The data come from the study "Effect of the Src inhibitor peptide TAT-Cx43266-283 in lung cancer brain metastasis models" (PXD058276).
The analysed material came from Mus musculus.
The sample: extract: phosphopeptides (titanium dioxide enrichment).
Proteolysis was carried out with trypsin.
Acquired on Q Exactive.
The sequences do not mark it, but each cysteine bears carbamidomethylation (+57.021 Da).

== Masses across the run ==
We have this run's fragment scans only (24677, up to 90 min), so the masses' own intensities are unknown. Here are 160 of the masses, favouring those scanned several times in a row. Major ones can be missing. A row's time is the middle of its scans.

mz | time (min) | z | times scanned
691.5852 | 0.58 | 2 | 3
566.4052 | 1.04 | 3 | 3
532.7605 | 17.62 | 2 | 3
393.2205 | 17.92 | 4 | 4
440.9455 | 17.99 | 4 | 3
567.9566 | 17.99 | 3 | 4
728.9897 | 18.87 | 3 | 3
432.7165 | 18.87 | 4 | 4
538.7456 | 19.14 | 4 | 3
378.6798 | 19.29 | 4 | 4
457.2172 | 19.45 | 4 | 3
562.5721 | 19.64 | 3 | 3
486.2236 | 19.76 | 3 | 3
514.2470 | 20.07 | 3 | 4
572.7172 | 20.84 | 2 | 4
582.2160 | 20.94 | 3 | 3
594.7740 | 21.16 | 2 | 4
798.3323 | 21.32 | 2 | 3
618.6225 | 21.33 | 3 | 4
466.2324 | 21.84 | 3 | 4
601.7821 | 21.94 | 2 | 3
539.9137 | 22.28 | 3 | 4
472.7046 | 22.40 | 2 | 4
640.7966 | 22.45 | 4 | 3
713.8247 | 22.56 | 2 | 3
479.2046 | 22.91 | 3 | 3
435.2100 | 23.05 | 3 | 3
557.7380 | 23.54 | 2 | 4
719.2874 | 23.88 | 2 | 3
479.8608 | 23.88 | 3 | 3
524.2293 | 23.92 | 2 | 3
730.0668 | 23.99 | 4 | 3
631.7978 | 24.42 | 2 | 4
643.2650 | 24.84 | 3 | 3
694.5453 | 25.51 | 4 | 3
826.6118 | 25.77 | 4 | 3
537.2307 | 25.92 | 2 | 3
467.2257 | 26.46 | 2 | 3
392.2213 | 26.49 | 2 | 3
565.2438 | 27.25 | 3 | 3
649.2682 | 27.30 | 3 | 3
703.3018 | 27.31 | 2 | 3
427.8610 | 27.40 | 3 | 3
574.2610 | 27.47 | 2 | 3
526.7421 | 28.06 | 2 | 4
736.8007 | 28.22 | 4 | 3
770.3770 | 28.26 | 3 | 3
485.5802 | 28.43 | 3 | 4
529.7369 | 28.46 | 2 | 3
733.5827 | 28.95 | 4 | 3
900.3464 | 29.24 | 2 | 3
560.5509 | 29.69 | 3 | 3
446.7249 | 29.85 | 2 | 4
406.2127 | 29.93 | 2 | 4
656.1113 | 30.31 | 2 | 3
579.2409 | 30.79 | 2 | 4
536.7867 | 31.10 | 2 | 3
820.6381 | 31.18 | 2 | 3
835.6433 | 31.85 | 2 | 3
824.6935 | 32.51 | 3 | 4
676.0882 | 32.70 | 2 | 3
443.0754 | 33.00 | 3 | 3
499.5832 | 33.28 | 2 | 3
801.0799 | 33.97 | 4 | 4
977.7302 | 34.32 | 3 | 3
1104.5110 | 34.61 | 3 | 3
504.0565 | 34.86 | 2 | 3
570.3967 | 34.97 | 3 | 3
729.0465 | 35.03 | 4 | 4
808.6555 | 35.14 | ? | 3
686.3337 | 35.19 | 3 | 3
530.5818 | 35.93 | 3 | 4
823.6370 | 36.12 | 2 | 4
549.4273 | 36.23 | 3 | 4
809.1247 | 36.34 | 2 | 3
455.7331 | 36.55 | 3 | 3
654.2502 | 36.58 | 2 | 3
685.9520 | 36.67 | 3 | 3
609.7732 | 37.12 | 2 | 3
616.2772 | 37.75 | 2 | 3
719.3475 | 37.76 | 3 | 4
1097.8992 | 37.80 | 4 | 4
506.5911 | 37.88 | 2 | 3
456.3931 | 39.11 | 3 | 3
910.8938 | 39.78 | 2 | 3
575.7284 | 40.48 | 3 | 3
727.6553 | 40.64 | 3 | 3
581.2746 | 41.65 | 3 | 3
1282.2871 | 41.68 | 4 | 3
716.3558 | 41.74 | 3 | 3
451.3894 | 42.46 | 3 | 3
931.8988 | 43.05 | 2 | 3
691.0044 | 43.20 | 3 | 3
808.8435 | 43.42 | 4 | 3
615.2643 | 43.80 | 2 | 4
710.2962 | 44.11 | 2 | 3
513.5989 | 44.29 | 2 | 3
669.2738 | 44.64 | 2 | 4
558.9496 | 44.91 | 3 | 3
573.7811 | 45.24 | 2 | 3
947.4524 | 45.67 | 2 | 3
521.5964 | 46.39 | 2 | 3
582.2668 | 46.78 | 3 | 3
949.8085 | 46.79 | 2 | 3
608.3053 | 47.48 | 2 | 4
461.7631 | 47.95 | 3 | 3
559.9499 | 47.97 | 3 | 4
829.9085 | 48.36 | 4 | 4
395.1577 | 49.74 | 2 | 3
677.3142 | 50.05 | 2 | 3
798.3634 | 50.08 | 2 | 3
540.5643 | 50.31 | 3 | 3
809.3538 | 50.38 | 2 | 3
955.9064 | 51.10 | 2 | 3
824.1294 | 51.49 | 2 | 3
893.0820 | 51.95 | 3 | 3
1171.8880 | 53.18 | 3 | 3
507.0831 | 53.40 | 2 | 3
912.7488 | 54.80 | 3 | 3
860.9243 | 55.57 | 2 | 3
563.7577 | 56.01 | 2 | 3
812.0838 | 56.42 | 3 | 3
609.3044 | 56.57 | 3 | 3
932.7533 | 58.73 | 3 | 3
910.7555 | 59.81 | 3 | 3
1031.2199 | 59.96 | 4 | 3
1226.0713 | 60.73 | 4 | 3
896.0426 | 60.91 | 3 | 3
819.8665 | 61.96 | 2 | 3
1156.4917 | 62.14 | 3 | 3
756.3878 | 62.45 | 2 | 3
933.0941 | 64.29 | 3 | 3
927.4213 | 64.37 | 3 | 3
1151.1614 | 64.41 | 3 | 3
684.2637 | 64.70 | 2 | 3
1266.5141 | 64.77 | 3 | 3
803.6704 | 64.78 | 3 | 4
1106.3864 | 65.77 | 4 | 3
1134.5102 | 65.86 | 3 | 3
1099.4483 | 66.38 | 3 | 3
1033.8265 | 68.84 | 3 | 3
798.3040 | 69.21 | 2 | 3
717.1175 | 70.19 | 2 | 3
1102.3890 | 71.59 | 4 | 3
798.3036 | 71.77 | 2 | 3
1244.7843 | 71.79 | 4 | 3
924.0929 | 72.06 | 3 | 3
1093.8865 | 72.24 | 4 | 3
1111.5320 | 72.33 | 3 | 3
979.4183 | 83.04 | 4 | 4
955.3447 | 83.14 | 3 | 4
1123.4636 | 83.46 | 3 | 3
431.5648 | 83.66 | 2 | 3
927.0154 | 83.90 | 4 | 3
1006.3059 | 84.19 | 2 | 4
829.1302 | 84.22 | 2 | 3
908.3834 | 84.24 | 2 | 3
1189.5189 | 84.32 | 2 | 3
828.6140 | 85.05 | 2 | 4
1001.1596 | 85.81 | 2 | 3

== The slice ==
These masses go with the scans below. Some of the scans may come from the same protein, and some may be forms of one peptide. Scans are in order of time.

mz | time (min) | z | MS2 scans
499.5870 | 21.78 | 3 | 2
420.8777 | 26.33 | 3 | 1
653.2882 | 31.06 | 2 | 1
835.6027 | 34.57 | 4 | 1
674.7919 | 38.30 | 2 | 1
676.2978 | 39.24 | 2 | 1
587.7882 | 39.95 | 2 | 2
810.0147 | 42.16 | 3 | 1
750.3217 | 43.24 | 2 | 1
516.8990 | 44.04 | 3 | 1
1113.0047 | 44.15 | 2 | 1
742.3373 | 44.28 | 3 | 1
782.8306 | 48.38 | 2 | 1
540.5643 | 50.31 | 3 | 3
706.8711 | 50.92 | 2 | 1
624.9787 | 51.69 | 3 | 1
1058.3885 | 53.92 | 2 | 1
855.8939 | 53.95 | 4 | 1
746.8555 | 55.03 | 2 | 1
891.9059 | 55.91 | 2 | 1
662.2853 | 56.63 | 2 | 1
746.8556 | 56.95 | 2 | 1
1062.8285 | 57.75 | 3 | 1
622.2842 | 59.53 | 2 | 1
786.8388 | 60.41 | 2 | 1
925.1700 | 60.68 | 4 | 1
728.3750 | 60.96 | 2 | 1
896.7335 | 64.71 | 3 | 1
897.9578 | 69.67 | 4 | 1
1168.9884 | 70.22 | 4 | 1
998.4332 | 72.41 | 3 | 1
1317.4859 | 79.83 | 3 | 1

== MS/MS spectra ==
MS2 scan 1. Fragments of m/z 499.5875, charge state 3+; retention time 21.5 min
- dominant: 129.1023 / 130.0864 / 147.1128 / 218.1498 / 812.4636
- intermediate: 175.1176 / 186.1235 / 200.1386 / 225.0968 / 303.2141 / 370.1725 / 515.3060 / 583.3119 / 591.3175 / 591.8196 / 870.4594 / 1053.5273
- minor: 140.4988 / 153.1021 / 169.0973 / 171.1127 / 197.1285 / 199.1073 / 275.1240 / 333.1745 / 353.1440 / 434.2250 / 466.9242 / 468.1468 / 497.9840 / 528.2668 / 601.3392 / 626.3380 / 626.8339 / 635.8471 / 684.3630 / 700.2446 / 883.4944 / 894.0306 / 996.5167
Putative peptide: KGS(ph)DKRPTLTDAK [99%]
From: Diacylglycerol kinase beta (Dgkb, Q6NS52)
Matched peaks: 129.1023 (y1-H2O), 130.0864 (y1-NH3), 147.1128 (y1), 169.0973 (b2-NH3), 171.1127 (PT-CO internal), 186.1235 (b2), 199.1073 (PT internal), 200.1386 (y2-H2O), 218.1498 (y2), 333.1745 (y3), 370.1725 (b4-H3PO4), 434.2250 (y4), 466.9242 (precursor-H3PO4^3), 468.1468 (b4), 515.3060 (y9^2), 528.2668 (PTLTD internal), 591.3175 (b11-H3PO4^2), 591.8196 (b11-H3PO4^2 13C), 626.8339 (b12-H3PO4^2), 635.8471 (y12-H3PO4^2), 883.4944 (y8-H2O)

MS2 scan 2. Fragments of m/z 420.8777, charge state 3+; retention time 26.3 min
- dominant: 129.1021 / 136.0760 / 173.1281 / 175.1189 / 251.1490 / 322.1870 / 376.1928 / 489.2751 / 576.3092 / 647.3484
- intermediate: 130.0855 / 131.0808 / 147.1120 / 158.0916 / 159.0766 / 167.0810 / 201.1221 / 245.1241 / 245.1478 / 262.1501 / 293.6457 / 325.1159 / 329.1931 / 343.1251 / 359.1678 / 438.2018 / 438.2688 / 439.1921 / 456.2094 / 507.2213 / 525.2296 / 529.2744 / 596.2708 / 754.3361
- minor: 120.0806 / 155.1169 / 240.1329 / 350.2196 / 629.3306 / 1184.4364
Putative peptide: unidentified

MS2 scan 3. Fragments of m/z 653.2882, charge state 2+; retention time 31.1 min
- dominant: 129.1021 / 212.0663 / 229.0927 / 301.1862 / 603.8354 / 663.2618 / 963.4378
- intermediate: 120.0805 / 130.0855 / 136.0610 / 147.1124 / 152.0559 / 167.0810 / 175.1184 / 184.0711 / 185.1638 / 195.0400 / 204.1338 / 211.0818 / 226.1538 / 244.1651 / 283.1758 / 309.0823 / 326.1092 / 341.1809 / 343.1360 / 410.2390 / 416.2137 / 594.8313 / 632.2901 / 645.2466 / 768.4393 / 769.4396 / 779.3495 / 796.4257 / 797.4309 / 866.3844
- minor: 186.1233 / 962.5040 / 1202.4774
Putative peptide: NNNPSFSEDPGK [99%]
From: Gag protein (Q6YIY0)
Matched peaks: 120.0805 (immonium F), 129.1021 (y1-H2O), 130.0855 (y1-NH3), 147.1124 (y1), 186.1233 (y2-H2O), 204.1338 (y2), 211.0818 (b2-H2O), 212.0663 (b2-NH3), 229.0927 (b2), 283.1758 (y3-H2O), 301.1862 (y3), 326.1092 (b3-NH3), 343.1360 (b3), 416.2137 (y4), 632.2901 (y6), 663.2618 (PSFSED internal), 779.3495 (y7), 866.3844 (y8), 963.4378 (y9)

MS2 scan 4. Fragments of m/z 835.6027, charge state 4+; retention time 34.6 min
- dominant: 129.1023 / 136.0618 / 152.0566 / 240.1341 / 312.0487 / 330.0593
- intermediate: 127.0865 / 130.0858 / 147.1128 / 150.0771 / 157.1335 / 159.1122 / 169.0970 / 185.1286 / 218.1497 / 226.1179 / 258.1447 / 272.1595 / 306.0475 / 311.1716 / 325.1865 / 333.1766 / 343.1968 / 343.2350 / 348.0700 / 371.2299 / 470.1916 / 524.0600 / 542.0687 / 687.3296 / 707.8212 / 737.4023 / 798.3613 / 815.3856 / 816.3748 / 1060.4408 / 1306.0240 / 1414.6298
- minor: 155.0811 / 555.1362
Putative peptide: VSALAGPS(ph)SDDENEEESKPEKEDEPQEDAK [45%]; or VSALAGPSS(ph)DDENEEESKPEKEDEPQEDAK [40%]; or VSALAGPSSDDENEEES(ph)KPEKEDEPQEDAK [5%]
Localization is not certain.
From: E3 ubiquitin-protein ligase HECTD1 (Hectd1, Q69ZR2)
Matched peaks, assuming the first: 129.1023 (y1-H2O), 130.0858 (y1-NH3), 147.1128 (y1), 159.1122 (a2), 169.0970 (b2-H2O), 218.1497 (y2), 226.1179 (AGP internal), 240.1341 (b3-H2O), 258.1447 (b3), 272.1595 (SAL internal), 333.1766 (y3), 343.1968 (SALA internal), 343.2350 (a4), 371.2299 (b4), 470.1916 (DEPQ internal), 687.3296 (y6), 707.8212 (y12^2), 798.3613 (y7-H2O), 815.3856 (y14^2), 816.3748 (y7), 1060.4408 (y9), 1414.6298 (y12)

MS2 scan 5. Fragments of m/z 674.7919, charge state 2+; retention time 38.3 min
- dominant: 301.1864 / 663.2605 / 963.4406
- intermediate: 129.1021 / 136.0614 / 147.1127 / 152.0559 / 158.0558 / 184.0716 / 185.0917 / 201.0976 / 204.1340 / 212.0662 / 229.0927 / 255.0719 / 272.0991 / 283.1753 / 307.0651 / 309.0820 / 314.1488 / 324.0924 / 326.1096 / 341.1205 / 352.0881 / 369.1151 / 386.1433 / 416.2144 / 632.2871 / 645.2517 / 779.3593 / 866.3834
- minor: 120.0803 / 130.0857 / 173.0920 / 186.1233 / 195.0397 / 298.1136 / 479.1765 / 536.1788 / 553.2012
Relative to scan 3, the neutral mass is about 43.01 Da heavier. Shared peaks include that scan's y1, y2, y3, y4, y6, y7, y8 and y9. Moved by the same mass: scan 3's b2 to 272.0991, b3 to 386.1433.
Putative peptide: (carb)-NNNPSFSEDPGK [80%]
From: Gag protein (Q6YIY0), if the peptide is right
Matched peaks: 120.0803 (immonium F), 129.1021 (y1-H2O), 130.0857 (y1-NH3), 147.1127 (y1), 158.0558 (b1), 185.0917 (PS internal), 186.1233 (y2-H2O), 201.0976 (NN-CO internal), 204.1340 (y2), 229.0927 (NN internal), 255.0719 (b2-NH3), 272.0991 (b2), 283.1753 (y3-H2O), 301.1864 (y3), 369.1151 (b3-NH3), 386.1433 (b3), 416.2144 (y4), 479.1765 (FSED internal), 553.2012 (b5-NH3), 632.2871 (y6), 663.2605 (PSFSED internal), 779.3593 (y7), 866.3834 (y8), 963.4406 (y9)

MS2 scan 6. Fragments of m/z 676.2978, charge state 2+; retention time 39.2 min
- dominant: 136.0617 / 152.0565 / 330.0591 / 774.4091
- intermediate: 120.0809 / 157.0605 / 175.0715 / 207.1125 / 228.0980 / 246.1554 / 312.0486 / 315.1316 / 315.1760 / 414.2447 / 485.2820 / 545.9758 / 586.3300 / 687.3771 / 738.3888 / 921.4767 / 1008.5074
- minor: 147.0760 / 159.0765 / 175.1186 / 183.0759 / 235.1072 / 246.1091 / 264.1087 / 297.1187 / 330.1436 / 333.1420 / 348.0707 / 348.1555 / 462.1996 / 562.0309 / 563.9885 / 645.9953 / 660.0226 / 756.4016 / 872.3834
Putative peptide: SSASFSTTAVS(ph)AR [99%]
From: Syntaxin-binding protein 1 (Stxbp1, O08599)
Matched peaks: 120.0809 (immonium F), 147.0760 (a2), 157.0605 (b2-H2O), 159.0765 (SA internal), 175.0715 (b2), 175.1186 (y1), 207.1125 (SF-CO internal), 228.0980 (b3-H2O), 235.1072 (SF internal), 246.1091 (b3), 246.1554 (y2), 315.1316 (b4-H2O), 315.1760 (y3-H3PO4), 333.1420 (b4), 414.2447 (y4-H3PO4), 462.1996 (b5-H2O), 485.2820 (y5-H3PO4), 586.3300 (y6-H3PO4), 687.3771 (y7-H3PO4), 774.4091 (y8-H3PO4), 872.3834 (y8), 921.4767 (y9-H3PO4), 1008.5074 (y10-H3PO4)

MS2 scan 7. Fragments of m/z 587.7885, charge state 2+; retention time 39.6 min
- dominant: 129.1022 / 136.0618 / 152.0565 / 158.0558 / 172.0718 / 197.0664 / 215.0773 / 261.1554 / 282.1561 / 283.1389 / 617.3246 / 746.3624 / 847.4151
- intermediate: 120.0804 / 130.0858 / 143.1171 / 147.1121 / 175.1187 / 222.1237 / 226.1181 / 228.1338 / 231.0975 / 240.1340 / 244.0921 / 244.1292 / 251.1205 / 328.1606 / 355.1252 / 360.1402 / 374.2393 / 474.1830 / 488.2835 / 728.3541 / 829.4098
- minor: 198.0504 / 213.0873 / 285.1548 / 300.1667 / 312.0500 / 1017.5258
Putative peptide: (carb)-NGITEENLNK [90%]
From: Syntaxin-binding protein 1 (Stxbp1, O08599)
Matched peaks: 129.1022 (y1-H2O), 130.0858 (y1-NH3), 147.1121 (y1), 158.0558 (b1), 197.0664 (b2-H2O), 198.0504 (b2-NH3), 213.0873 (TE-H2O internal), 215.0773 (b2), 228.1338 (NL internal), 231.0975 (TE internal), 244.0921 (EN internal), 244.1292 (y2-NH3), 261.1554 (y2), 300.1667 (a3), 328.1606 (b3), 360.1402 (TEE internal), 374.2393 (y3), 474.1830 (TEEN internal), 488.2835 (y4), 617.3246 (y5), 728.3541 (y6-H2O), 746.3624 (y6), 829.4098 (y7-H2O), 847.4151 (y7), 1017.5258 (y9)

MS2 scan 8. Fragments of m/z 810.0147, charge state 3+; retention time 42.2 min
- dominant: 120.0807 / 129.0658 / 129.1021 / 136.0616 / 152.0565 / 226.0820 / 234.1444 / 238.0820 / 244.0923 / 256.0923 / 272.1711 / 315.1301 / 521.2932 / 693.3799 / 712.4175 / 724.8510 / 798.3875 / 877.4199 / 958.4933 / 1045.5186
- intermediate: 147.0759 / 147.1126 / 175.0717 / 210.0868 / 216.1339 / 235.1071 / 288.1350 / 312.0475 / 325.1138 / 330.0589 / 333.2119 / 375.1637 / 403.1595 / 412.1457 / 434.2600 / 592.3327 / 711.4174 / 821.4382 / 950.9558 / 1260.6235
Putative peptide: SSS(ph)ADFGTFSTSQSHQTASTVSK [85%]; or SS(ph)SADFGTFSTSQSHQTASTVSK [10%]
Localization is not certain.
From: Arf-GAP domain and FG repeat-containing protein 1 (Agfg1, Q8K2K6)
Matched peaks, assuming the first: 120.0807 (immonium F), 129.1021 (y1-H2O), 147.0759 (a2), 147.1126 (y1), 175.0717 (b2), 216.1339 (y2-H2O), 234.1444 (y2), 235.1071 (FS internal), 244.0923 (b3-H3PO4), 315.1301 (b4-H3PO4), 333.2119 (y3), 434.2600 (y4), 521.2932 (y5), 592.3327 (y6), 693.3799 (y7), 724.8510 (y14^2), 798.3875 (y15^2), 821.4382 (y8), 877.4199 (y17^2), 950.9558 (y18^2), 958.4933 (y9), 1045.5186 (y10), 1260.6235 (y12)

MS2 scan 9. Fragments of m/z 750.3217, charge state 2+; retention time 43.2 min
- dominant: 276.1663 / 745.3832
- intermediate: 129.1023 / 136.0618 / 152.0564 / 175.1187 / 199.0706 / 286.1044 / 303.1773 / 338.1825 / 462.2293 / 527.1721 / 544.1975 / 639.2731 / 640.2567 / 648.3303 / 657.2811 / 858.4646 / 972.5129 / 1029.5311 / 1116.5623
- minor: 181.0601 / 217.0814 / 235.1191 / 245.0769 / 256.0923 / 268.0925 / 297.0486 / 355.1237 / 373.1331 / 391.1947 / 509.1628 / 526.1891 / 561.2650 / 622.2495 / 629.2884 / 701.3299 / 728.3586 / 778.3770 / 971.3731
Putative peptide: S(ph)ESSGNLPSVADTR [70%]; or SES(ph)SGNLPSVADTR [30%]
Localization is not certain.
From: A-kinase anchor protein 1, mitochondrial (Akap1, O08715)
Matched peaks, assuming the first: 175.1187 (y1), 199.0706 (b2-H3PO4), 217.0814 (ES internal), 276.1663 (y2), 286.1044 (b3-H3PO4), 297.0486 (b2), 373.1331 (b4-H3PO4), 391.1947 (y3), 462.2293 (y4), 544.1975 (b6-H3PO4), 648.3303 (y6), 657.2811 (b7-H3PO4), 701.3299 (precursor-H3PO4^2), 728.3586 (y7-NH3), 745.3832 (y7), 858.4646 (y8), 972.5129 (y9), 1029.5311 (y10), 1116.5623 (y11)

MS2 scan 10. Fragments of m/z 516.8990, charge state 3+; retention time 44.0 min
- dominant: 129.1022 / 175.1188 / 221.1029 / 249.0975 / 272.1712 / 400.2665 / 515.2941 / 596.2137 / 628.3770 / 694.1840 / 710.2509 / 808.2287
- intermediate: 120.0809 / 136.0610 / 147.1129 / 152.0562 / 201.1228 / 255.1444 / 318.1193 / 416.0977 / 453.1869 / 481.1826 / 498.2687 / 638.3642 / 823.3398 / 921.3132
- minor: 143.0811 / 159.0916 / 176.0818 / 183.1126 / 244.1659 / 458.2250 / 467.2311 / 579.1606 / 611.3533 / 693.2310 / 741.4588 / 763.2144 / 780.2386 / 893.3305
Putative peptide: (pyro)-QHS(ph)YDNILDKPR [99%]
From: Glutamate receptor ionotropic, NMDA 2A (Grin2a, P35436)
Matched peaks: 175.1188 (y1), 221.1029 (a2), 249.0975 (b2), 255.1444 (y2-NH3), 272.1712 (y2), 318.1193 (b3-H3PO4), 400.2665 (y3), 416.0977 (b3), 481.1826 (b4-H3PO4), 498.2687 (y4-NH3), 515.2941 (y4), 579.1606 (b4), 596.2137 (b5-H3PO4), 611.3533 (y5-NH3), 628.3770 (y5), 694.1840 (b5), 710.2509 (b6-H3PO4), 741.4588 (y6), 780.2386 (a6), 808.2287 (b6), 823.3398 (b7-H3PO4), 921.3132 (b7)

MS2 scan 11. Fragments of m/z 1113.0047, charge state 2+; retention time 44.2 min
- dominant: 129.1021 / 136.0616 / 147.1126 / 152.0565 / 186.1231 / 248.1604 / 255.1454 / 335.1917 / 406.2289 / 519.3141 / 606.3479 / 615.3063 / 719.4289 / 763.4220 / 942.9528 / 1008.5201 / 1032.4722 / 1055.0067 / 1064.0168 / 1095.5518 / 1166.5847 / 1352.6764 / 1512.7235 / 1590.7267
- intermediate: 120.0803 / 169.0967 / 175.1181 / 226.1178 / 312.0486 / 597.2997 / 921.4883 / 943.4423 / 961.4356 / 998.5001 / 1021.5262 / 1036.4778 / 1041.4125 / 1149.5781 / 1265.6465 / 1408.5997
Putative peptide: KGS(ph)SSSVCSVASSSDISLASTK [35%]; or KGSSSS(ph)VCSVASSSDISLASTK [25%]; or KGSSS(ph)SVCSVASSSDISLASTK [20%]; or KGSS(ph)SSVCSVASSSDISLASTK [15%]
Localization is not certain.
From: E3 ubiquitin-protein ligase HECTD1 (Hectd1, Q69ZR2)
Matched peaks, assuming the first: 129.1021 (y1-H2O), 147.1126 (y1), 169.0967 (b2-NH3), 186.1231 (b2), 248.1604 (y2), 255.1454 (b3-H3PO4), 335.1917 (y3), 406.2289 (y4), 519.3141 (y5), 606.3479 (y6), 615.3063 (b7-H3PO4), 719.4289 (y7), 921.4883 (y9), 961.4356 (b10-H3PO4), 1008.5201 (y10), 1032.4722 (b11-H3PO4), 1041.4125 (b10-H2O), 1064.0168 (precursor-H3PO4^2), 1095.5518 (y11), 1166.5847 (y12), 1265.6465 (y13), 1352.6764 (y14), 1408.5997 (b15-H3PO4), 1512.7235 (y15)

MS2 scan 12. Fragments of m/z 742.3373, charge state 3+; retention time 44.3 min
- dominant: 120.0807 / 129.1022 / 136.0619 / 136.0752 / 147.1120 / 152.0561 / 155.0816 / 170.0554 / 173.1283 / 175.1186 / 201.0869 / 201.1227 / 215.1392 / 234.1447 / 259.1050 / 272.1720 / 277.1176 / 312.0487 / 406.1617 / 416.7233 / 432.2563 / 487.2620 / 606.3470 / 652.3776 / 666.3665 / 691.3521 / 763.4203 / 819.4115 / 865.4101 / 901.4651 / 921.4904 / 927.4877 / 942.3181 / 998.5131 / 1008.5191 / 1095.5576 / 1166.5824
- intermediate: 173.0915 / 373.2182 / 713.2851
Putative peptide: KGSSS(ph)SVCSVASSSDISLASTK [25%]; or KGS(ph)SSSVCSVASSSDISLASTK [25%]; or KGSS(ph)SSVCSVASSSDISLASTK [25%]; or KGSSSS(ph)VCSVASSSDISLASTK [15%]
Localization is not certain.
From: E3 ubiquitin-protein ligase HECTD1 (Hectd1, Q69ZR2)
Matched peaks, assuming the first: 129.1022 (y1-H2O), 147.1120 (y1), 606.3470 (y6), 713.2851 (b7), 921.4904 (y9), 1008.5191 (y10), 1095.5576 (y11), 1166.5824 (y12)

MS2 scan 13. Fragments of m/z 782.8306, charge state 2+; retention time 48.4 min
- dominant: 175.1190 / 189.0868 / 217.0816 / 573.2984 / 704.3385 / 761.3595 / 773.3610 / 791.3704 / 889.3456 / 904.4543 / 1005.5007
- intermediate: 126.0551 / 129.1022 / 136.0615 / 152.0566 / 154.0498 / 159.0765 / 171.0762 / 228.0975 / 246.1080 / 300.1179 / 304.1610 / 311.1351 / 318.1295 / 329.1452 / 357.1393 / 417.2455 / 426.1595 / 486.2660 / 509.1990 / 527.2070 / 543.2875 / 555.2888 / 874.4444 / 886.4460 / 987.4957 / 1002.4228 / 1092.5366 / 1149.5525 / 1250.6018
Putative peptide: SETGSTISMSS(ph)LER [90%]; or SETGSTISMS(ph)SLER [5%]
Localization is not certain.
From: Adhesion G protein-coupled receptor B3 (Adgrb3, Q80ZF8)
Matched peaks, assuming the first: 159.0765 (TG internal), 175.1190 (y1), 189.0868 (a2), 217.0816 (b2), 228.0975 (TGS-H2O internal), 246.1080 (TGS internal), 300.1179 (b3-H2O), 304.1610 (y2), 318.1295 (b3), 357.1393 (b4-H2O), 417.2455 (y3), 486.2660 (y4-H3PO4), 573.2984 (y5-H3PO4), 704.3385 (y6-H3PO4), 791.3704 (y7-H3PO4), 889.3456 (y7), 904.4543 (y8-H3PO4), 1002.4228 (y8), 1005.5007 (y9-H3PO4), 1092.5366 (y10-H3PO4), 1149.5525 (y11-H3PO4), 1250.6018 (y12-H3PO4)

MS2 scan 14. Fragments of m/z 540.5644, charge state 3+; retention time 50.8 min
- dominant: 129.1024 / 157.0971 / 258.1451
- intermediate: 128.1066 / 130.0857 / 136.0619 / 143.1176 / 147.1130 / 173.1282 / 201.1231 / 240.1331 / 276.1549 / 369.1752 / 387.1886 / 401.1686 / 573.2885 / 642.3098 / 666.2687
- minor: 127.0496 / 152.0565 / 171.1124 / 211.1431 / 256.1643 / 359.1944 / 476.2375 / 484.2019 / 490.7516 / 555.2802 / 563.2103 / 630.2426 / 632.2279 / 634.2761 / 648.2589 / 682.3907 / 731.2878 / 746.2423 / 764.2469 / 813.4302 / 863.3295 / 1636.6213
Putative peptide: no confident match

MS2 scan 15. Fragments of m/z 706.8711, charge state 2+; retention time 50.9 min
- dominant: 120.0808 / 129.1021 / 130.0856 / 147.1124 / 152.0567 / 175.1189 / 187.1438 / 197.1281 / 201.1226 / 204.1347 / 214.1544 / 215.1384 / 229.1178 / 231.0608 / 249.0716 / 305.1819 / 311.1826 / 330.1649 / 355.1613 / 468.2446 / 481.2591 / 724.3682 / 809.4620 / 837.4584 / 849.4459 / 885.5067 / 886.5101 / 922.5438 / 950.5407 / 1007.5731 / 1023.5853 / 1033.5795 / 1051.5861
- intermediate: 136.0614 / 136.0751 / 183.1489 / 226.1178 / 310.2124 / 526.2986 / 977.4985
Putative peptide: GPRPQTSLLTLDD [99%]
From: Gag protein (Q6YIY0)
Matched peaks: 231.0608 (y2-H2O), 249.0716 (y2), 311.1826 (b3), 330.1649 (TLD internal), 526.2986 (b10^2), 724.3682 (b7), 809.4620 (a8), 837.4584 (b8), 922.5438 (a9), 950.5407 (b9), 1033.5795 (b10-H2O), 1051.5861 (b10)

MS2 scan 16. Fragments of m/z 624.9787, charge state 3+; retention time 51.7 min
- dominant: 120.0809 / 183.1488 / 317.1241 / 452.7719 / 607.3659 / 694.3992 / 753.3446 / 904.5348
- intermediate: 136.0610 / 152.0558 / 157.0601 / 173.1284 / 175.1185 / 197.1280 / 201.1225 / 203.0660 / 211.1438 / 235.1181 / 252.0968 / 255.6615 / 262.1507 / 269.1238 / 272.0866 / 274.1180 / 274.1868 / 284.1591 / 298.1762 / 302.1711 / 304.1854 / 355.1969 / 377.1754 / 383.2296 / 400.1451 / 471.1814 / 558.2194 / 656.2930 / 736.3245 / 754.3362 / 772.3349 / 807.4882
Putative peptide: SDS(ph)QASLTVPLSPHVVR [70%]; or SDSQAS(ph)LTVPLSPHVVR [15%]; or S(ph)DSQASLTVPLSPHVVR [10%]; or SDSQASLT(ph)VPLSPHVVR [5%]
Localization is not certain.
From: Guanine nucleotide exchange protein SMCR8 (Smcr8, Q3UMB5)
Matched peaks, assuming the first: 173.1284 (SL-CO internal), 175.1185 (y1), 183.1488 (PL-CO internal), 197.1280 (VP internal), 201.1225 (SL internal), 203.0660 (b2), 211.1438 (PL internal), 235.1181 (PH internal), 255.6615 (y4^2), 272.0866 (b3-H3PO4), 274.1868 (y2), 284.1591 (SLT-H2O internal), 298.1762 (TVP internal), 302.1711 (SLT internal), 304.1854 (y5^2), 400.1451 (b4-H3PO4), 452.7719 (y8^2), 471.1814 (b5-H3PO4), 558.2194 (b6-H3PO4), 607.3659 (y5), 694.3992 (y6), 807.4882 (y7), 904.5348 (y8)

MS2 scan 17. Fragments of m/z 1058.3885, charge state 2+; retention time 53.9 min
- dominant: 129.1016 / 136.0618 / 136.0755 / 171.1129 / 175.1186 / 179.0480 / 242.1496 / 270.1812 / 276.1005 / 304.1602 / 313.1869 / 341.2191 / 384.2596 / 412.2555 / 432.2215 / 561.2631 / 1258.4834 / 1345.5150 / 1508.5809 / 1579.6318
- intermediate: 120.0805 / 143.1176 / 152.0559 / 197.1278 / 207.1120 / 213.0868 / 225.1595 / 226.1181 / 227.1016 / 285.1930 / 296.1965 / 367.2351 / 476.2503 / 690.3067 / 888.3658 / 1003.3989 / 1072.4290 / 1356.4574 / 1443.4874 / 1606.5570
Putative peptide: GLVAAYSGES(ph)DS(ph)EEEQER [85%]; or GLVAAYS(ph)GESDS(ph)EEEQER [10%]
Localization is not certain.
From: RNA-binding protein 10 (Rbm10, Q99KG3)
Matched peaks, assuming the first: 136.0755 (immonium Y), 143.1176 (a2), 171.1129 (b2), 175.1186 (y1), 242.1496 (VAA internal), 270.1812 (b3), 304.1602 (y2), 341.2191 (b4), 384.2596 (a5), 412.2555 (b5), 432.2215 (y3), 561.2631 (y4), 690.3067 (y5), 888.3658 (y7-H3PO4), 1003.3989 (y8-H3PO4), 1356.4574 (y11-H3PO4), 1443.4874 (y12-H3PO4), 1606.5570 (y13-H3PO4)

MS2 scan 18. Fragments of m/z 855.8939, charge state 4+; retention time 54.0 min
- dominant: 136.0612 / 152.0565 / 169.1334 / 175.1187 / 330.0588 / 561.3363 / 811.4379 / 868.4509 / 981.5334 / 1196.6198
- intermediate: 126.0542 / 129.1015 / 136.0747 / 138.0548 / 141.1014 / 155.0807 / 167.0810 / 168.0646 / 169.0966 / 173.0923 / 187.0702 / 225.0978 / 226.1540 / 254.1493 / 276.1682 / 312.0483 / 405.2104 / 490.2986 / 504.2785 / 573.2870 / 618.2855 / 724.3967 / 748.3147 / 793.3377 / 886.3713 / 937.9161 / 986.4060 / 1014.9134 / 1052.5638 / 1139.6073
Putative peptide: SHS(ph)LSRPGPAEGEAEGEAEGPVGSALGSYATLTR [60%]; or SHSLS(ph)RPGPAEGEAEGEAEGPVGSALGSYATLTR [35%]
Localization is not certain.
From: Caskin-2 (Caskin2, Q8VHK1)
Matched peaks, assuming the first: 136.0747 (immonium Y), 141.1014 (PA-CO internal), 155.0807 (PG internal), 169.0966 (PA internal), 173.0923 (AT internal), 175.1187 (y1), 187.0702 (EG internal), 225.0978 (b2), 254.1493 (GPV internal), 276.1682 (y2), 490.2986 (y4), 561.3363 (y5), 724.3967 (y6), 748.3147 (b6), 793.3377 (b15^2), 811.4379 (y7), 868.4509 (y8), 886.3713 (b17^2), 981.5334 (y9), 986.4060 (b19^2), 1014.9134 (b20^2), 1052.5638 (y10), 1139.6073 (y11), 1196.6198 (y12)

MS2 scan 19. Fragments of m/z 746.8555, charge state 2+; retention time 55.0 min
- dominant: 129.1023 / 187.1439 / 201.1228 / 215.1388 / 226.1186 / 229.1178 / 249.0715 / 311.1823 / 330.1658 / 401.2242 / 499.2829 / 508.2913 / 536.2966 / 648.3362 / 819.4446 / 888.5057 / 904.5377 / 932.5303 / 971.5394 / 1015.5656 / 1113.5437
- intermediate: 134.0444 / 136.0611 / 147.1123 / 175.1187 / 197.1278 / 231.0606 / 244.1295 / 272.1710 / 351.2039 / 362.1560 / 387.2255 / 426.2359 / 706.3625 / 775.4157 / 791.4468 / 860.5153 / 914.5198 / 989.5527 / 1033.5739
Putative peptide: GPRPQTS(ph)LLTLDD [75%]; or GPRPQT(ph)SLLTLDD [20%]
Localization is not certain.
From: Gag protein (Q6YIY0)
Matched peaks, assuming the first: 134.0444 (y1), 231.0606 (y2-H2O), 249.0715 (y2), 311.1823 (b3), 330.1658 (TLD internal), 362.1560 (y3), 536.2966 (b5), 706.3625 (b7-H3PO4), 819.4446 (b8-H3PO4), 932.5303 (b9-H3PO4), 1033.5739 (b10-H3PO4), 1113.5437 (b10-H2O)

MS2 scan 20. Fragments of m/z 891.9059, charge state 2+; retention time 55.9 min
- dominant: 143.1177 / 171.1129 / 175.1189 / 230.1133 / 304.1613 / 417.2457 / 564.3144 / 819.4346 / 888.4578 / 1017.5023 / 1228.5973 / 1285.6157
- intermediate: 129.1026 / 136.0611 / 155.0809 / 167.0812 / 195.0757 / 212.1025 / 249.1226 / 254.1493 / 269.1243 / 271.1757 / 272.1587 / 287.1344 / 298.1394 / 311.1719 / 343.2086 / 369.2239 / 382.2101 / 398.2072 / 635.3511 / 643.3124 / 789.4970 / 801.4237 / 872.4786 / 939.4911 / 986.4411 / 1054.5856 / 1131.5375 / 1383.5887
Putative peptide: GITQGPNES(ph)PSAFLER [99%]
From: Gag protein (Q6YIY0)
Matched peaks: 143.1177 (a2), 155.0809 (GP internal), 171.1129 (b2), 175.1189 (y1), 212.1025 (PN internal), 230.1133 (TQ internal), 254.1493 (b3-H2O), 269.1243 (GPN internal), 272.1587 (b3), 287.1344 (y2-NH3), 304.1613 (y2), 382.2101 (b4-H2O), 417.2457 (y3), 564.3144 (y4), 635.3511 (y5), 643.3124 (y12-H3PO4^2), 801.4237 (y7-H2O), 819.4346 (y7), 888.4578 (y8-H3PO4), 986.4411 (y8), 1017.5023 (y9-H3PO4), 1131.5375 (y10-H3PO4), 1228.5973 (y11-H3PO4), 1285.6157 (y12-H3PO4), 1383.5887 (y12)

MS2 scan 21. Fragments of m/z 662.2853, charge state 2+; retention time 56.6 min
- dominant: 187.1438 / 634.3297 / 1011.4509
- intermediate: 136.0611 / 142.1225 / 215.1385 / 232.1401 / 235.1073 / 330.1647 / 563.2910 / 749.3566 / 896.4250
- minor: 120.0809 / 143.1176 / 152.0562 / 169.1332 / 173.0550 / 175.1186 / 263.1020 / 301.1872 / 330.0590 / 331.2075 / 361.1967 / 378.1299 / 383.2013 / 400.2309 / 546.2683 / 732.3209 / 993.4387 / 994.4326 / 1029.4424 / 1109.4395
Putative peptide: TIDFDAYS(ph)VGR [99%]
From: Dihydropyrimidinase-related protein 1 (Crmp1, Q6P1J1)
Matched peaks: 120.0809 (immonium F), 175.1186 (y1), 187.1438 (a2), 215.1385 (b2), 232.1401 (y2), 235.1073 (AY internal), 263.1020 (DF internal), 330.1647 (b3), 331.2075 (y3), 378.1299 (DFD internal), 400.2309 (y4-H3PO4), 563.2910 (y5-H3PO4), 634.3297 (y6-H3PO4), 749.3566 (y7-H3PO4), 896.4250 (y8-H3PO4), 1011.4509 (y9-H3PO4), 1109.4395 (y9)

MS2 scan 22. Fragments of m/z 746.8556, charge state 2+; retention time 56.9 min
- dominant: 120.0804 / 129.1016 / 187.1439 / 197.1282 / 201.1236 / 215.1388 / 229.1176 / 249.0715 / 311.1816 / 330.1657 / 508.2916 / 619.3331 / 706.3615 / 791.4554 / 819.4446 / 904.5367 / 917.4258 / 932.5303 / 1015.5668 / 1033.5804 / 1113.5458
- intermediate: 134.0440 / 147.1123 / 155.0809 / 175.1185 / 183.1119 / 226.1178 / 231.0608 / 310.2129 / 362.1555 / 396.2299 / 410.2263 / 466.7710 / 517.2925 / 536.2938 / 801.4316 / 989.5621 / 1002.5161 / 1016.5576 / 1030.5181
Compared with scan 15, this peptide measures about 79.97 Da heavier. The peaks in common include scan 15's b3 and y2. Shifted by that mass: that scan's b8 to 917.4258, b9 to 1030.5181.
Putative peptide: GPRPQT(ph)SLLTLDD [65%]; or GPRPQTS(ph)LLTLDD [35%]
Localization is not certain.
From: Gag protein (Q6YIY0)
Matched peaks, assuming the first: 134.0440 (y1), 155.0809 (b2), 183.1119 (SL-H2O internal), 187.1439 (LT-CO internal), 197.1282 (LT-H2O internal), 201.1236 (SL internal), 215.1388 (LT internal), 226.1178 (PQ internal), 229.1176 (LD internal), 231.0608 (y2-H2O), 249.0715 (y2), 311.1816 (b3), 330.1657 (TLD internal), 362.1555 (y3), 410.2263 (b8-H3PO4^2), 466.7710 (b9-H3PO4^2), 517.2925 (b10-H3PO4^2), 536.2938 (b5), 619.3331 (b6-H3PO4), 706.3615 (b7-H3PO4), 819.4446 (b8-H3PO4), 917.4258 (b8), 932.5303 (b9-H3PO4), 1002.5161 (a9), 1030.5181 (b9), 1033.5804 (b10-H3PO4), 1113.5458 (b10-H2O)

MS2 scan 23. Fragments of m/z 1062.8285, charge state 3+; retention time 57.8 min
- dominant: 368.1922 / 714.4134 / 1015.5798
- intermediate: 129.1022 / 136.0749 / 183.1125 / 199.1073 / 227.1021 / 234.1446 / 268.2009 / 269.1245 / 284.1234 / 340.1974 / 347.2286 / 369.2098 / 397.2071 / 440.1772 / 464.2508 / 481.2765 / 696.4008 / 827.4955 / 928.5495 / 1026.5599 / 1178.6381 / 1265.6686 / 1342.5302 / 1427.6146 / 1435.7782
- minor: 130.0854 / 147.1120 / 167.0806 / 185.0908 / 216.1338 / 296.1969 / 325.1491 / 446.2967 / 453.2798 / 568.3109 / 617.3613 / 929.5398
Putative peptide: IS(ph)LNDDEEEKGTNPEGLSYSTLPGNVISK [75%]; or ISLNDDEEEKGT(ph)NPEGLSYSTLPGNVISK [20%]
Localization is not certain.
From: Adhesion G protein-coupled receptor B3 (Adgrb3, Q80ZF8)
Matched peaks, assuming the first: 129.1022 (y1-H2O), 130.0854 (y1-NH3), 136.0749 (immonium Y), 147.1120 (y1), 183.1125 (b2-H3PO4), 199.1073 (PE-CO internal), 216.1338 (y2-H2O), 227.1021 (PE internal), 234.1446 (y2), 269.1245 (PGN internal), 284.1234 (PEG internal), 296.1969 (b3-H3PO4), 347.2286 (y3), 368.1922 (PGNV internal), 369.2098 (TLPG internal), 397.2071 (PEGL internal), 446.2967 (y4), 481.2765 (PGNVI internal), 568.3109 (PGNVIS internal), 617.3613 (y6), 696.4008 (y7-H2O), 714.4134 (y7), 827.4955 (y8), 928.5495 (y9), 1015.5798 (y10), 1178.6381 (y11), 1265.6686 (y12), 1427.6146 (b13-H3PO4), 1435.7782 (y14)

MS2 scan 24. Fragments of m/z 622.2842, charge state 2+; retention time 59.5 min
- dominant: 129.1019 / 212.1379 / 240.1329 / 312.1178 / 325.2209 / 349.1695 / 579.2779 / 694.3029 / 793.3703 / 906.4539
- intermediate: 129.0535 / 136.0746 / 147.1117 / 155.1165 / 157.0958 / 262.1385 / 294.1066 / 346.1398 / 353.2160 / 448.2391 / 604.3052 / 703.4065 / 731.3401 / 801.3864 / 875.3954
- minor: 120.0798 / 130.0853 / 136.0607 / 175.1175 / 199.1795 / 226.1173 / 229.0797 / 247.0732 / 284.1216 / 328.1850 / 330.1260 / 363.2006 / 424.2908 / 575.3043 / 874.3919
Putative peptide: GS(ph)LIVDMVSDK [99%]
From: Glutamate receptor ionotropic, NMDA 2A (Grin2a, P35436)
Matched peaks: 129.1019 (y1-H2O), 130.0853 (y1-NH3), 147.1117 (y1), 240.1329 (b3-H3PO4), 247.0732 (DM internal), 262.1385 (y2), 328.1850 (IVD internal), 346.1398 (VDM internal), 349.1695 (y3), 353.2160 (b4-H3PO4), 448.2391 (y4), 579.2779 (y5), 694.3029 (y6), 793.3703 (y7), 906.4539 (y8)

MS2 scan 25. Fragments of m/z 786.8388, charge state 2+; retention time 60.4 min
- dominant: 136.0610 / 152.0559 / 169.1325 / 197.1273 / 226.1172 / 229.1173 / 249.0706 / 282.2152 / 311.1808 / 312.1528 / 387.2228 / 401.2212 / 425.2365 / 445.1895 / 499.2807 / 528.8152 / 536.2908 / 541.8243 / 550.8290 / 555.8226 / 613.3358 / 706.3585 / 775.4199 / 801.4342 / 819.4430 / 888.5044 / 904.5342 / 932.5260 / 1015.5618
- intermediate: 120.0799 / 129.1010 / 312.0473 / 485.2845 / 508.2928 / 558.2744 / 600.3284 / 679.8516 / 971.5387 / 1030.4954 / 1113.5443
Putative peptide: GPRPQTS(ph)LLT(ph)LDD [70%]; or GPRPQT(ph)SLLT(ph)LDD [25%]
Localization is not certain.
From: Gag protein (Q6YIY0)
Matched peaks, assuming the first: 249.0706 (y2), 311.1808 (b3), 445.1895 (y4-H3PO4), 536.2908 (b5), 558.2744 (y5-H3PO4), 706.3585 (b7-H3PO4), 819.4430 (b8-H3PO4), 932.5260 (b9-H3PO4), 1030.4954 (b9), 1113.5443 (b10-H3PO4)

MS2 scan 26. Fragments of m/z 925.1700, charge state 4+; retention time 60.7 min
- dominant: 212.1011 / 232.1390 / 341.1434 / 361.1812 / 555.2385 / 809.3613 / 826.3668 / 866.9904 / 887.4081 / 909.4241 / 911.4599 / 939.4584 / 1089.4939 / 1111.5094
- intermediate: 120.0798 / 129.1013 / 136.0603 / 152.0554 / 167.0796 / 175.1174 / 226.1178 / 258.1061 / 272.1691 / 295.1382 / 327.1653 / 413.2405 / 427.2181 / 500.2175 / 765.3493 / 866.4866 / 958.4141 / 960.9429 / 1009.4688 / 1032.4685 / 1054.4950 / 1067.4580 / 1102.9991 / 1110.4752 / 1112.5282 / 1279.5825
Putative peptide: GNDGRPTQLPNEVNAAFPLERPDWDYT(ph)TTEGR with an M+1 precursor [35%]; or GNDGRPTQLPNEVNAAFPLERPDWDYTT(ph)TEGR with an M+1 precursor [25%]; or GNDGRPTQLPNEVNAAFPLERPDWDYTTT(ph)EGR with an M+1 precursor [25%]
Localization is not certain.
From: Gag protein (Q6YIY0)
Matched peaks, assuming the first: 120.0798 (immonium F), 175.1174 (y1), 212.1011 (PN internal), 232.1390 (y2), 327.1653 (PTQ internal), 341.1434 (b7-NH3^2), 361.1812 (y3), 500.2175 (b5), 826.3668 (b8), 909.4241 (y15-H3PO4^2), 911.4599 (a9), 939.4584 (b9), 958.4141 (y15^2), 1067.4580 (y17^2), 1110.4752 (y9-H3PO4), 1279.5825 (b12)

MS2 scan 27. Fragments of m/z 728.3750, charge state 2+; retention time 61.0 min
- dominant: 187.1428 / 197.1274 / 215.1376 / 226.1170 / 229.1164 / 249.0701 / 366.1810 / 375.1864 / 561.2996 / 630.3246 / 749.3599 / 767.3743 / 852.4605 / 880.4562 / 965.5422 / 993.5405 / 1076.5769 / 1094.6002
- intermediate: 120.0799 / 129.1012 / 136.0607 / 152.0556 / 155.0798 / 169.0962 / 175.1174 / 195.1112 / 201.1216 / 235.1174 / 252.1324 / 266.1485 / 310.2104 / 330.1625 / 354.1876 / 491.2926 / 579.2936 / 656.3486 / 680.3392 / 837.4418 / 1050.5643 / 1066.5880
Compared with scan 15, this peptide measures about 43.01 Da heavier. The peaks in common include that scan's y2. Shifted by that mass: that scan's b3 to 354.1876, b7 to 767.3743, b8 to 880.4562, b9 to 993.5405, b10 to 1094.6002.
Putative peptide: (carb)-GPRPQTSLLTLDD [85%]
From: Gag protein (Q6YIY0)
Matched peaks: 187.1428 (LT-CO internal), 197.1274 (LT-H2O internal), 201.1216 (SL internal), 215.1376 (LT internal), 226.1170 (PQ internal), 229.1164 (LD internal), 249.0701 (y2), 330.1625 (TLD internal), 354.1876 (b3), 375.1864 (b7-H2O^2), 579.2936 (b5), 680.3392 (b6), 749.3599 (b7-H2O), 767.3743 (b7), 852.4605 (a8), 880.4562 (b8), 965.5422 (a9), 993.5405 (b9), 1066.5880 (a10), 1076.5769 (b10-H2O), 1094.6002 (b10)

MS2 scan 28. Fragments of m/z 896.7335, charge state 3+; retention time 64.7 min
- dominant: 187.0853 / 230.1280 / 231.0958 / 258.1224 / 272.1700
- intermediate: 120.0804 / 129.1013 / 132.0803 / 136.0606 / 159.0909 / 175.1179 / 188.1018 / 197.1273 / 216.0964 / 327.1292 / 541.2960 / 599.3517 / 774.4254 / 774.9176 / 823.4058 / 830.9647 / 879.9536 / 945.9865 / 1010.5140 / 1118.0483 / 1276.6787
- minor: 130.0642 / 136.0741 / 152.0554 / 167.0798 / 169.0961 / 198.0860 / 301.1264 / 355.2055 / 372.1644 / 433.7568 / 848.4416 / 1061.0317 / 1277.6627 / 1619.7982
Putative peptide: AWNTEDDLPVYLARPGS(ph)AAQT(ph)PR [70%]; or AWNTEDDLPVY(ph)LARPGSAAQT(ph)PR [15%]
Localization is not certain.
From: Dihydropyrimidinase-related protein 1 (Crmp1, Q6P1J1)
Matched peaks, assuming the first: 136.0741 (immonium Y), 159.0909 (immonium W), 175.1179 (y1), 188.1018 (NT-CO internal), 197.1273 (PV internal), 198.0860 (NT-H2O internal), 216.0964 (NT internal), 230.1280 (a2), 231.0958 (TE internal), 258.1224 (b2), 272.1700 (y2), 355.2055 (y3-H3PO4), 372.1644 (b3), 823.4058 (y15-H3PO4^2), 879.9536 (y16-H3PO4^2)

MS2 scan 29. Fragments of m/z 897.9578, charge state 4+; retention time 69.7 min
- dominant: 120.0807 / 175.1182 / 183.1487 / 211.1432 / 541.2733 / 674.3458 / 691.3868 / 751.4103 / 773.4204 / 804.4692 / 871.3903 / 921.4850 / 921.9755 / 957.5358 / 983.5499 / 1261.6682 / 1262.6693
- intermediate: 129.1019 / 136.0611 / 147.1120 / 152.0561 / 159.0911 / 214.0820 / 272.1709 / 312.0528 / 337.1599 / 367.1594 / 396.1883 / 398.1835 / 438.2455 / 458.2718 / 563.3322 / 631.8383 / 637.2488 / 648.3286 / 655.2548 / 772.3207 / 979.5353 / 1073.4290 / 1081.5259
Putative peptide: LIQHAQIPPEDSEIITNMAHLGVPIVTDS(ph)TLR [70%]; or LIQHAQIPPEDSEIITNMAHLGVPIVTDST(ph)LR [20%]
Localization is not certain.
From: Syntaxin-binding protein 1 (Stxbp1, O08599)
Matched peaks, assuming the first: 175.1182 (y1), 183.1487 (IP-CO internal), 211.1432 (IP internal), 337.1599 (QHA internal), 458.2718 (y4-H3PO4), 563.3322 (b5), 655.2548 (PPEDSE internal), 674.3458 (y6-H3PO4), 691.3868 (b6), 772.3207 (y6), 773.4204 (y7-H3PO4), 804.4692 (b7), 871.3903 (y7), 983.5499 (y9-H3PO4), 1081.5259 (y9)

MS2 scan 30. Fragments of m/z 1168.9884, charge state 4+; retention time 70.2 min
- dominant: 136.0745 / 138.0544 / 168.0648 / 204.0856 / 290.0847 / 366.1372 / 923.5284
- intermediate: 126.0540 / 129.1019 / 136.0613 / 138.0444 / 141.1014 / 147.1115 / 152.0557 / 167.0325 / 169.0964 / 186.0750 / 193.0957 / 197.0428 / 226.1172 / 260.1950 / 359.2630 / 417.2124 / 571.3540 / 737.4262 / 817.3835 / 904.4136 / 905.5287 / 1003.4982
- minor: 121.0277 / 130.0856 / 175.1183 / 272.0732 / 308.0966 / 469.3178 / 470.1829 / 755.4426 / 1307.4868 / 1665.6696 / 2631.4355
Putative peptide: none found

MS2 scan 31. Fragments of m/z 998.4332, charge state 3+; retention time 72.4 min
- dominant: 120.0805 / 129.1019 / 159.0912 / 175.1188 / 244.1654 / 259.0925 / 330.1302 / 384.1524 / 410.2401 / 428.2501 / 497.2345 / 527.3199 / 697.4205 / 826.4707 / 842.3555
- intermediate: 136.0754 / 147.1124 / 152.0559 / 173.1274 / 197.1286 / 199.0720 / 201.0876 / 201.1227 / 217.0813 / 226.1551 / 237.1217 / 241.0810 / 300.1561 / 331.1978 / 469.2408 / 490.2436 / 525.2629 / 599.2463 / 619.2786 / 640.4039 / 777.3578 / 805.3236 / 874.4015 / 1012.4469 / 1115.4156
Putative peptide: ADQS(ph)ISEEPGWEEEEEELEGIVPSPK [65%]; or ADQSIS(ph)EEPGWEEEEEELEGIVPSPK [25%]
Localization is not certain.
From: BSD domain-containing protein 1 (Bsdc1, Q80Y55)
Matched peaks, assuming the first: 129.1019 (y1-H2O), 147.1124 (y1), 159.0912 (immonium W), 173.1274 (IS-CO internal), 197.1286 (VP internal), 199.0720 (SE-H2O internal), 201.1227 (IS internal), 217.0813 (SE internal), 226.1551 (y2-H2O), 241.0810 (EE-H2O internal), 244.1654 (y2), 259.0925 (EE internal), 300.1561 (LEG internal), 331.1978 (y3), 384.1524 (b4-H3PO4), 410.2401 (y4-H2O), 428.2501 (y4), 497.2345 (b5-H3PO4), 527.3199 (y5), 599.2463 (PGWEE internal), 640.4039 (y6), 697.4205 (y7), 826.4707 (y8), 842.3555 (b8-H3PO4)

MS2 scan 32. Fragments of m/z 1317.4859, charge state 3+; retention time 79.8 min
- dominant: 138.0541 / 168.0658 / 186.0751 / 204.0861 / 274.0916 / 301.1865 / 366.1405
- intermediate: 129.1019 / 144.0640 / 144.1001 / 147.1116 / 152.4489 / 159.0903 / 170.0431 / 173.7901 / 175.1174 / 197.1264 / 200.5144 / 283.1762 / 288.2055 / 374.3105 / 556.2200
Putative peptide: no peptide assigned

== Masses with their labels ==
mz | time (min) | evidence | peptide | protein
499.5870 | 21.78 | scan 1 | KGS(ph)DKRPTLTDAK | Dgkb
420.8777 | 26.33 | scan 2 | unknown | -
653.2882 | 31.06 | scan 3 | NNNPSFSEDPGK | Gag protein (Q6YIY0)
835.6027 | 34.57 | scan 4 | VSALAGPS(ph)SDDENEEESKPEKEDEPQEDAK (site uncertain) | Hectd1
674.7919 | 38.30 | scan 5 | (carb)-NNNPSFSEDPGK (uncertain) | Gag protein (Q6YIY0), if the peptide is right
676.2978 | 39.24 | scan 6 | SSASFSTTAVS(ph)AR | Stxbp1
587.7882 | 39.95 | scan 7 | (carb)-NGITEENLNK | Stxbp1
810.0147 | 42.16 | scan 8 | SSS(ph)ADFGTFSTSQSHQTASTVSK (site uncertain) | Agfg1
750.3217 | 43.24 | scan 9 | S(ph)ESSGNLPSVADTR (site uncertain) | Akap1
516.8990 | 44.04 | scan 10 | (pyro)-QHS(ph)YDNILDKPR | Grin2a
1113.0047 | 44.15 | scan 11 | KGS(ph)SSSVCSVASSSDISLASTK (site uncertain) | Hectd1
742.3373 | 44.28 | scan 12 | KGSSS(ph)SVCSVASSSDISLASTK (site uncertain) | Hectd1
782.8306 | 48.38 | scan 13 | SETGSTISMSS(ph)LER (site uncertain) | Adgrb3
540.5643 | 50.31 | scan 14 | unknown | -
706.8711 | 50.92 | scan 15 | GPRPQTSLLTLDD | Gag protein (Q6YIY0)
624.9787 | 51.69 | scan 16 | SDS(ph)QASLTVPLSPHVVR (site uncertain) | Smcr8
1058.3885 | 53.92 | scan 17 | GLVAAYSGES(ph)DS(ph)EEEQER (site uncertain) | Rbm10
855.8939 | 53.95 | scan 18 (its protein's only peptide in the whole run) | SHS(ph)LSRPGPAEGEAEGEAEGPVGSALGSYATLTR (site uncertain) | Caskin2 (rests on one peptide)
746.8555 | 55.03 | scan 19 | GPRPQTS(ph)LLTLDD (site uncertain) | Gag protein (Q6YIY0)
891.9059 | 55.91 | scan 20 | GITQGPNES(ph)PSAFLER | Gag protein (Q6YIY0)
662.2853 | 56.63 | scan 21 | TIDFDAYS(ph)VGR | Crmp1
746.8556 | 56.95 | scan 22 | GPRPQT(ph)SLLTLDD (site uncertain) | Gag protein (Q6YIY0)
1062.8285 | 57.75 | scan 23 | IS(ph)LNDDEEEKGTNPEGLSYSTLPGNVISK (site uncertain) | Adgrb3
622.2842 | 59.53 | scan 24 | GS(ph)LIVDMVSDK | Grin2a
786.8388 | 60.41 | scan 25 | GPRPQTS(ph)LLT(ph)LDD (site uncertain) | Gag protein (Q6YIY0)
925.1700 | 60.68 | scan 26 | GNDGRPTQLPNEVNAAFPLERPDWDYT(ph)TTEGR with an M+1 precursor (site uncertain) | Gag protein (Q6YIY0)
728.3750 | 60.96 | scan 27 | (carb)-GPRPQTSLLTLDD | Gag protein (Q6YIY0)
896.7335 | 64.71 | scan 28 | AWNTEDDLPVYLARPGS(ph)AAQT(ph)PR (site uncertain) | Crmp1
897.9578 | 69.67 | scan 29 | LIQHAQIPPEDSEIITNMAHLGVPIVTDS(ph)TLR (site uncertain) | Stxbp1
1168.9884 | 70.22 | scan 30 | unknown | -
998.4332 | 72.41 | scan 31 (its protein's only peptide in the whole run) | ADQS(ph)ISEEPGWEEEEEELEGIVPSPK (site uncertain) | Bsdc1 (rests on one peptide)
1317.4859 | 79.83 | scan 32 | unknown | -

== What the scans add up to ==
- Scans 3, 15, 19, 20, 22, 25, 26 and 27: 4 peptides of Gag protein (Q6YIY0). These scans cover residues 238-249, 294-325, 354-369 and 524-536 of its 536 residues. Scan 5 may belong here too.
- Scans 4, 11 and 12: 2 peptides of E3 ubiquitin-protein ligase HECTD1 (Hectd1, Q69ZR2). These scans cover residues 625-654 and 1387-1408 of its 2618 residues.
- Scans 6, 7 and 29: 3 peptides of Syntaxin-binding protein 1 (Stxbp1, O08599). These scans cover residues 416-457 and 506-518 of its 594 residues.
- Scans 10 and 24: 2 peptides of Glutamate receptor ionotropic, NMDA 2A (Grin2a, P35436). These scans cover residues 928-938 and 1289-1300 of its 1464 residues.
- Scans 13 and 23: 2 peptides of Adhesion G protein-coupled receptor B3 (Adgrb3, Q80ZF8). These scans cover residues 1219-1247 and 1401-1414 of its 1522 residues.
- Scans 21 and 28: 2 peptides of Dihydropyrimidinase-related protein 1 (Crmp1, Q6P1J1). These scans cover residues 7-29 and 47-57 of its 686 residues.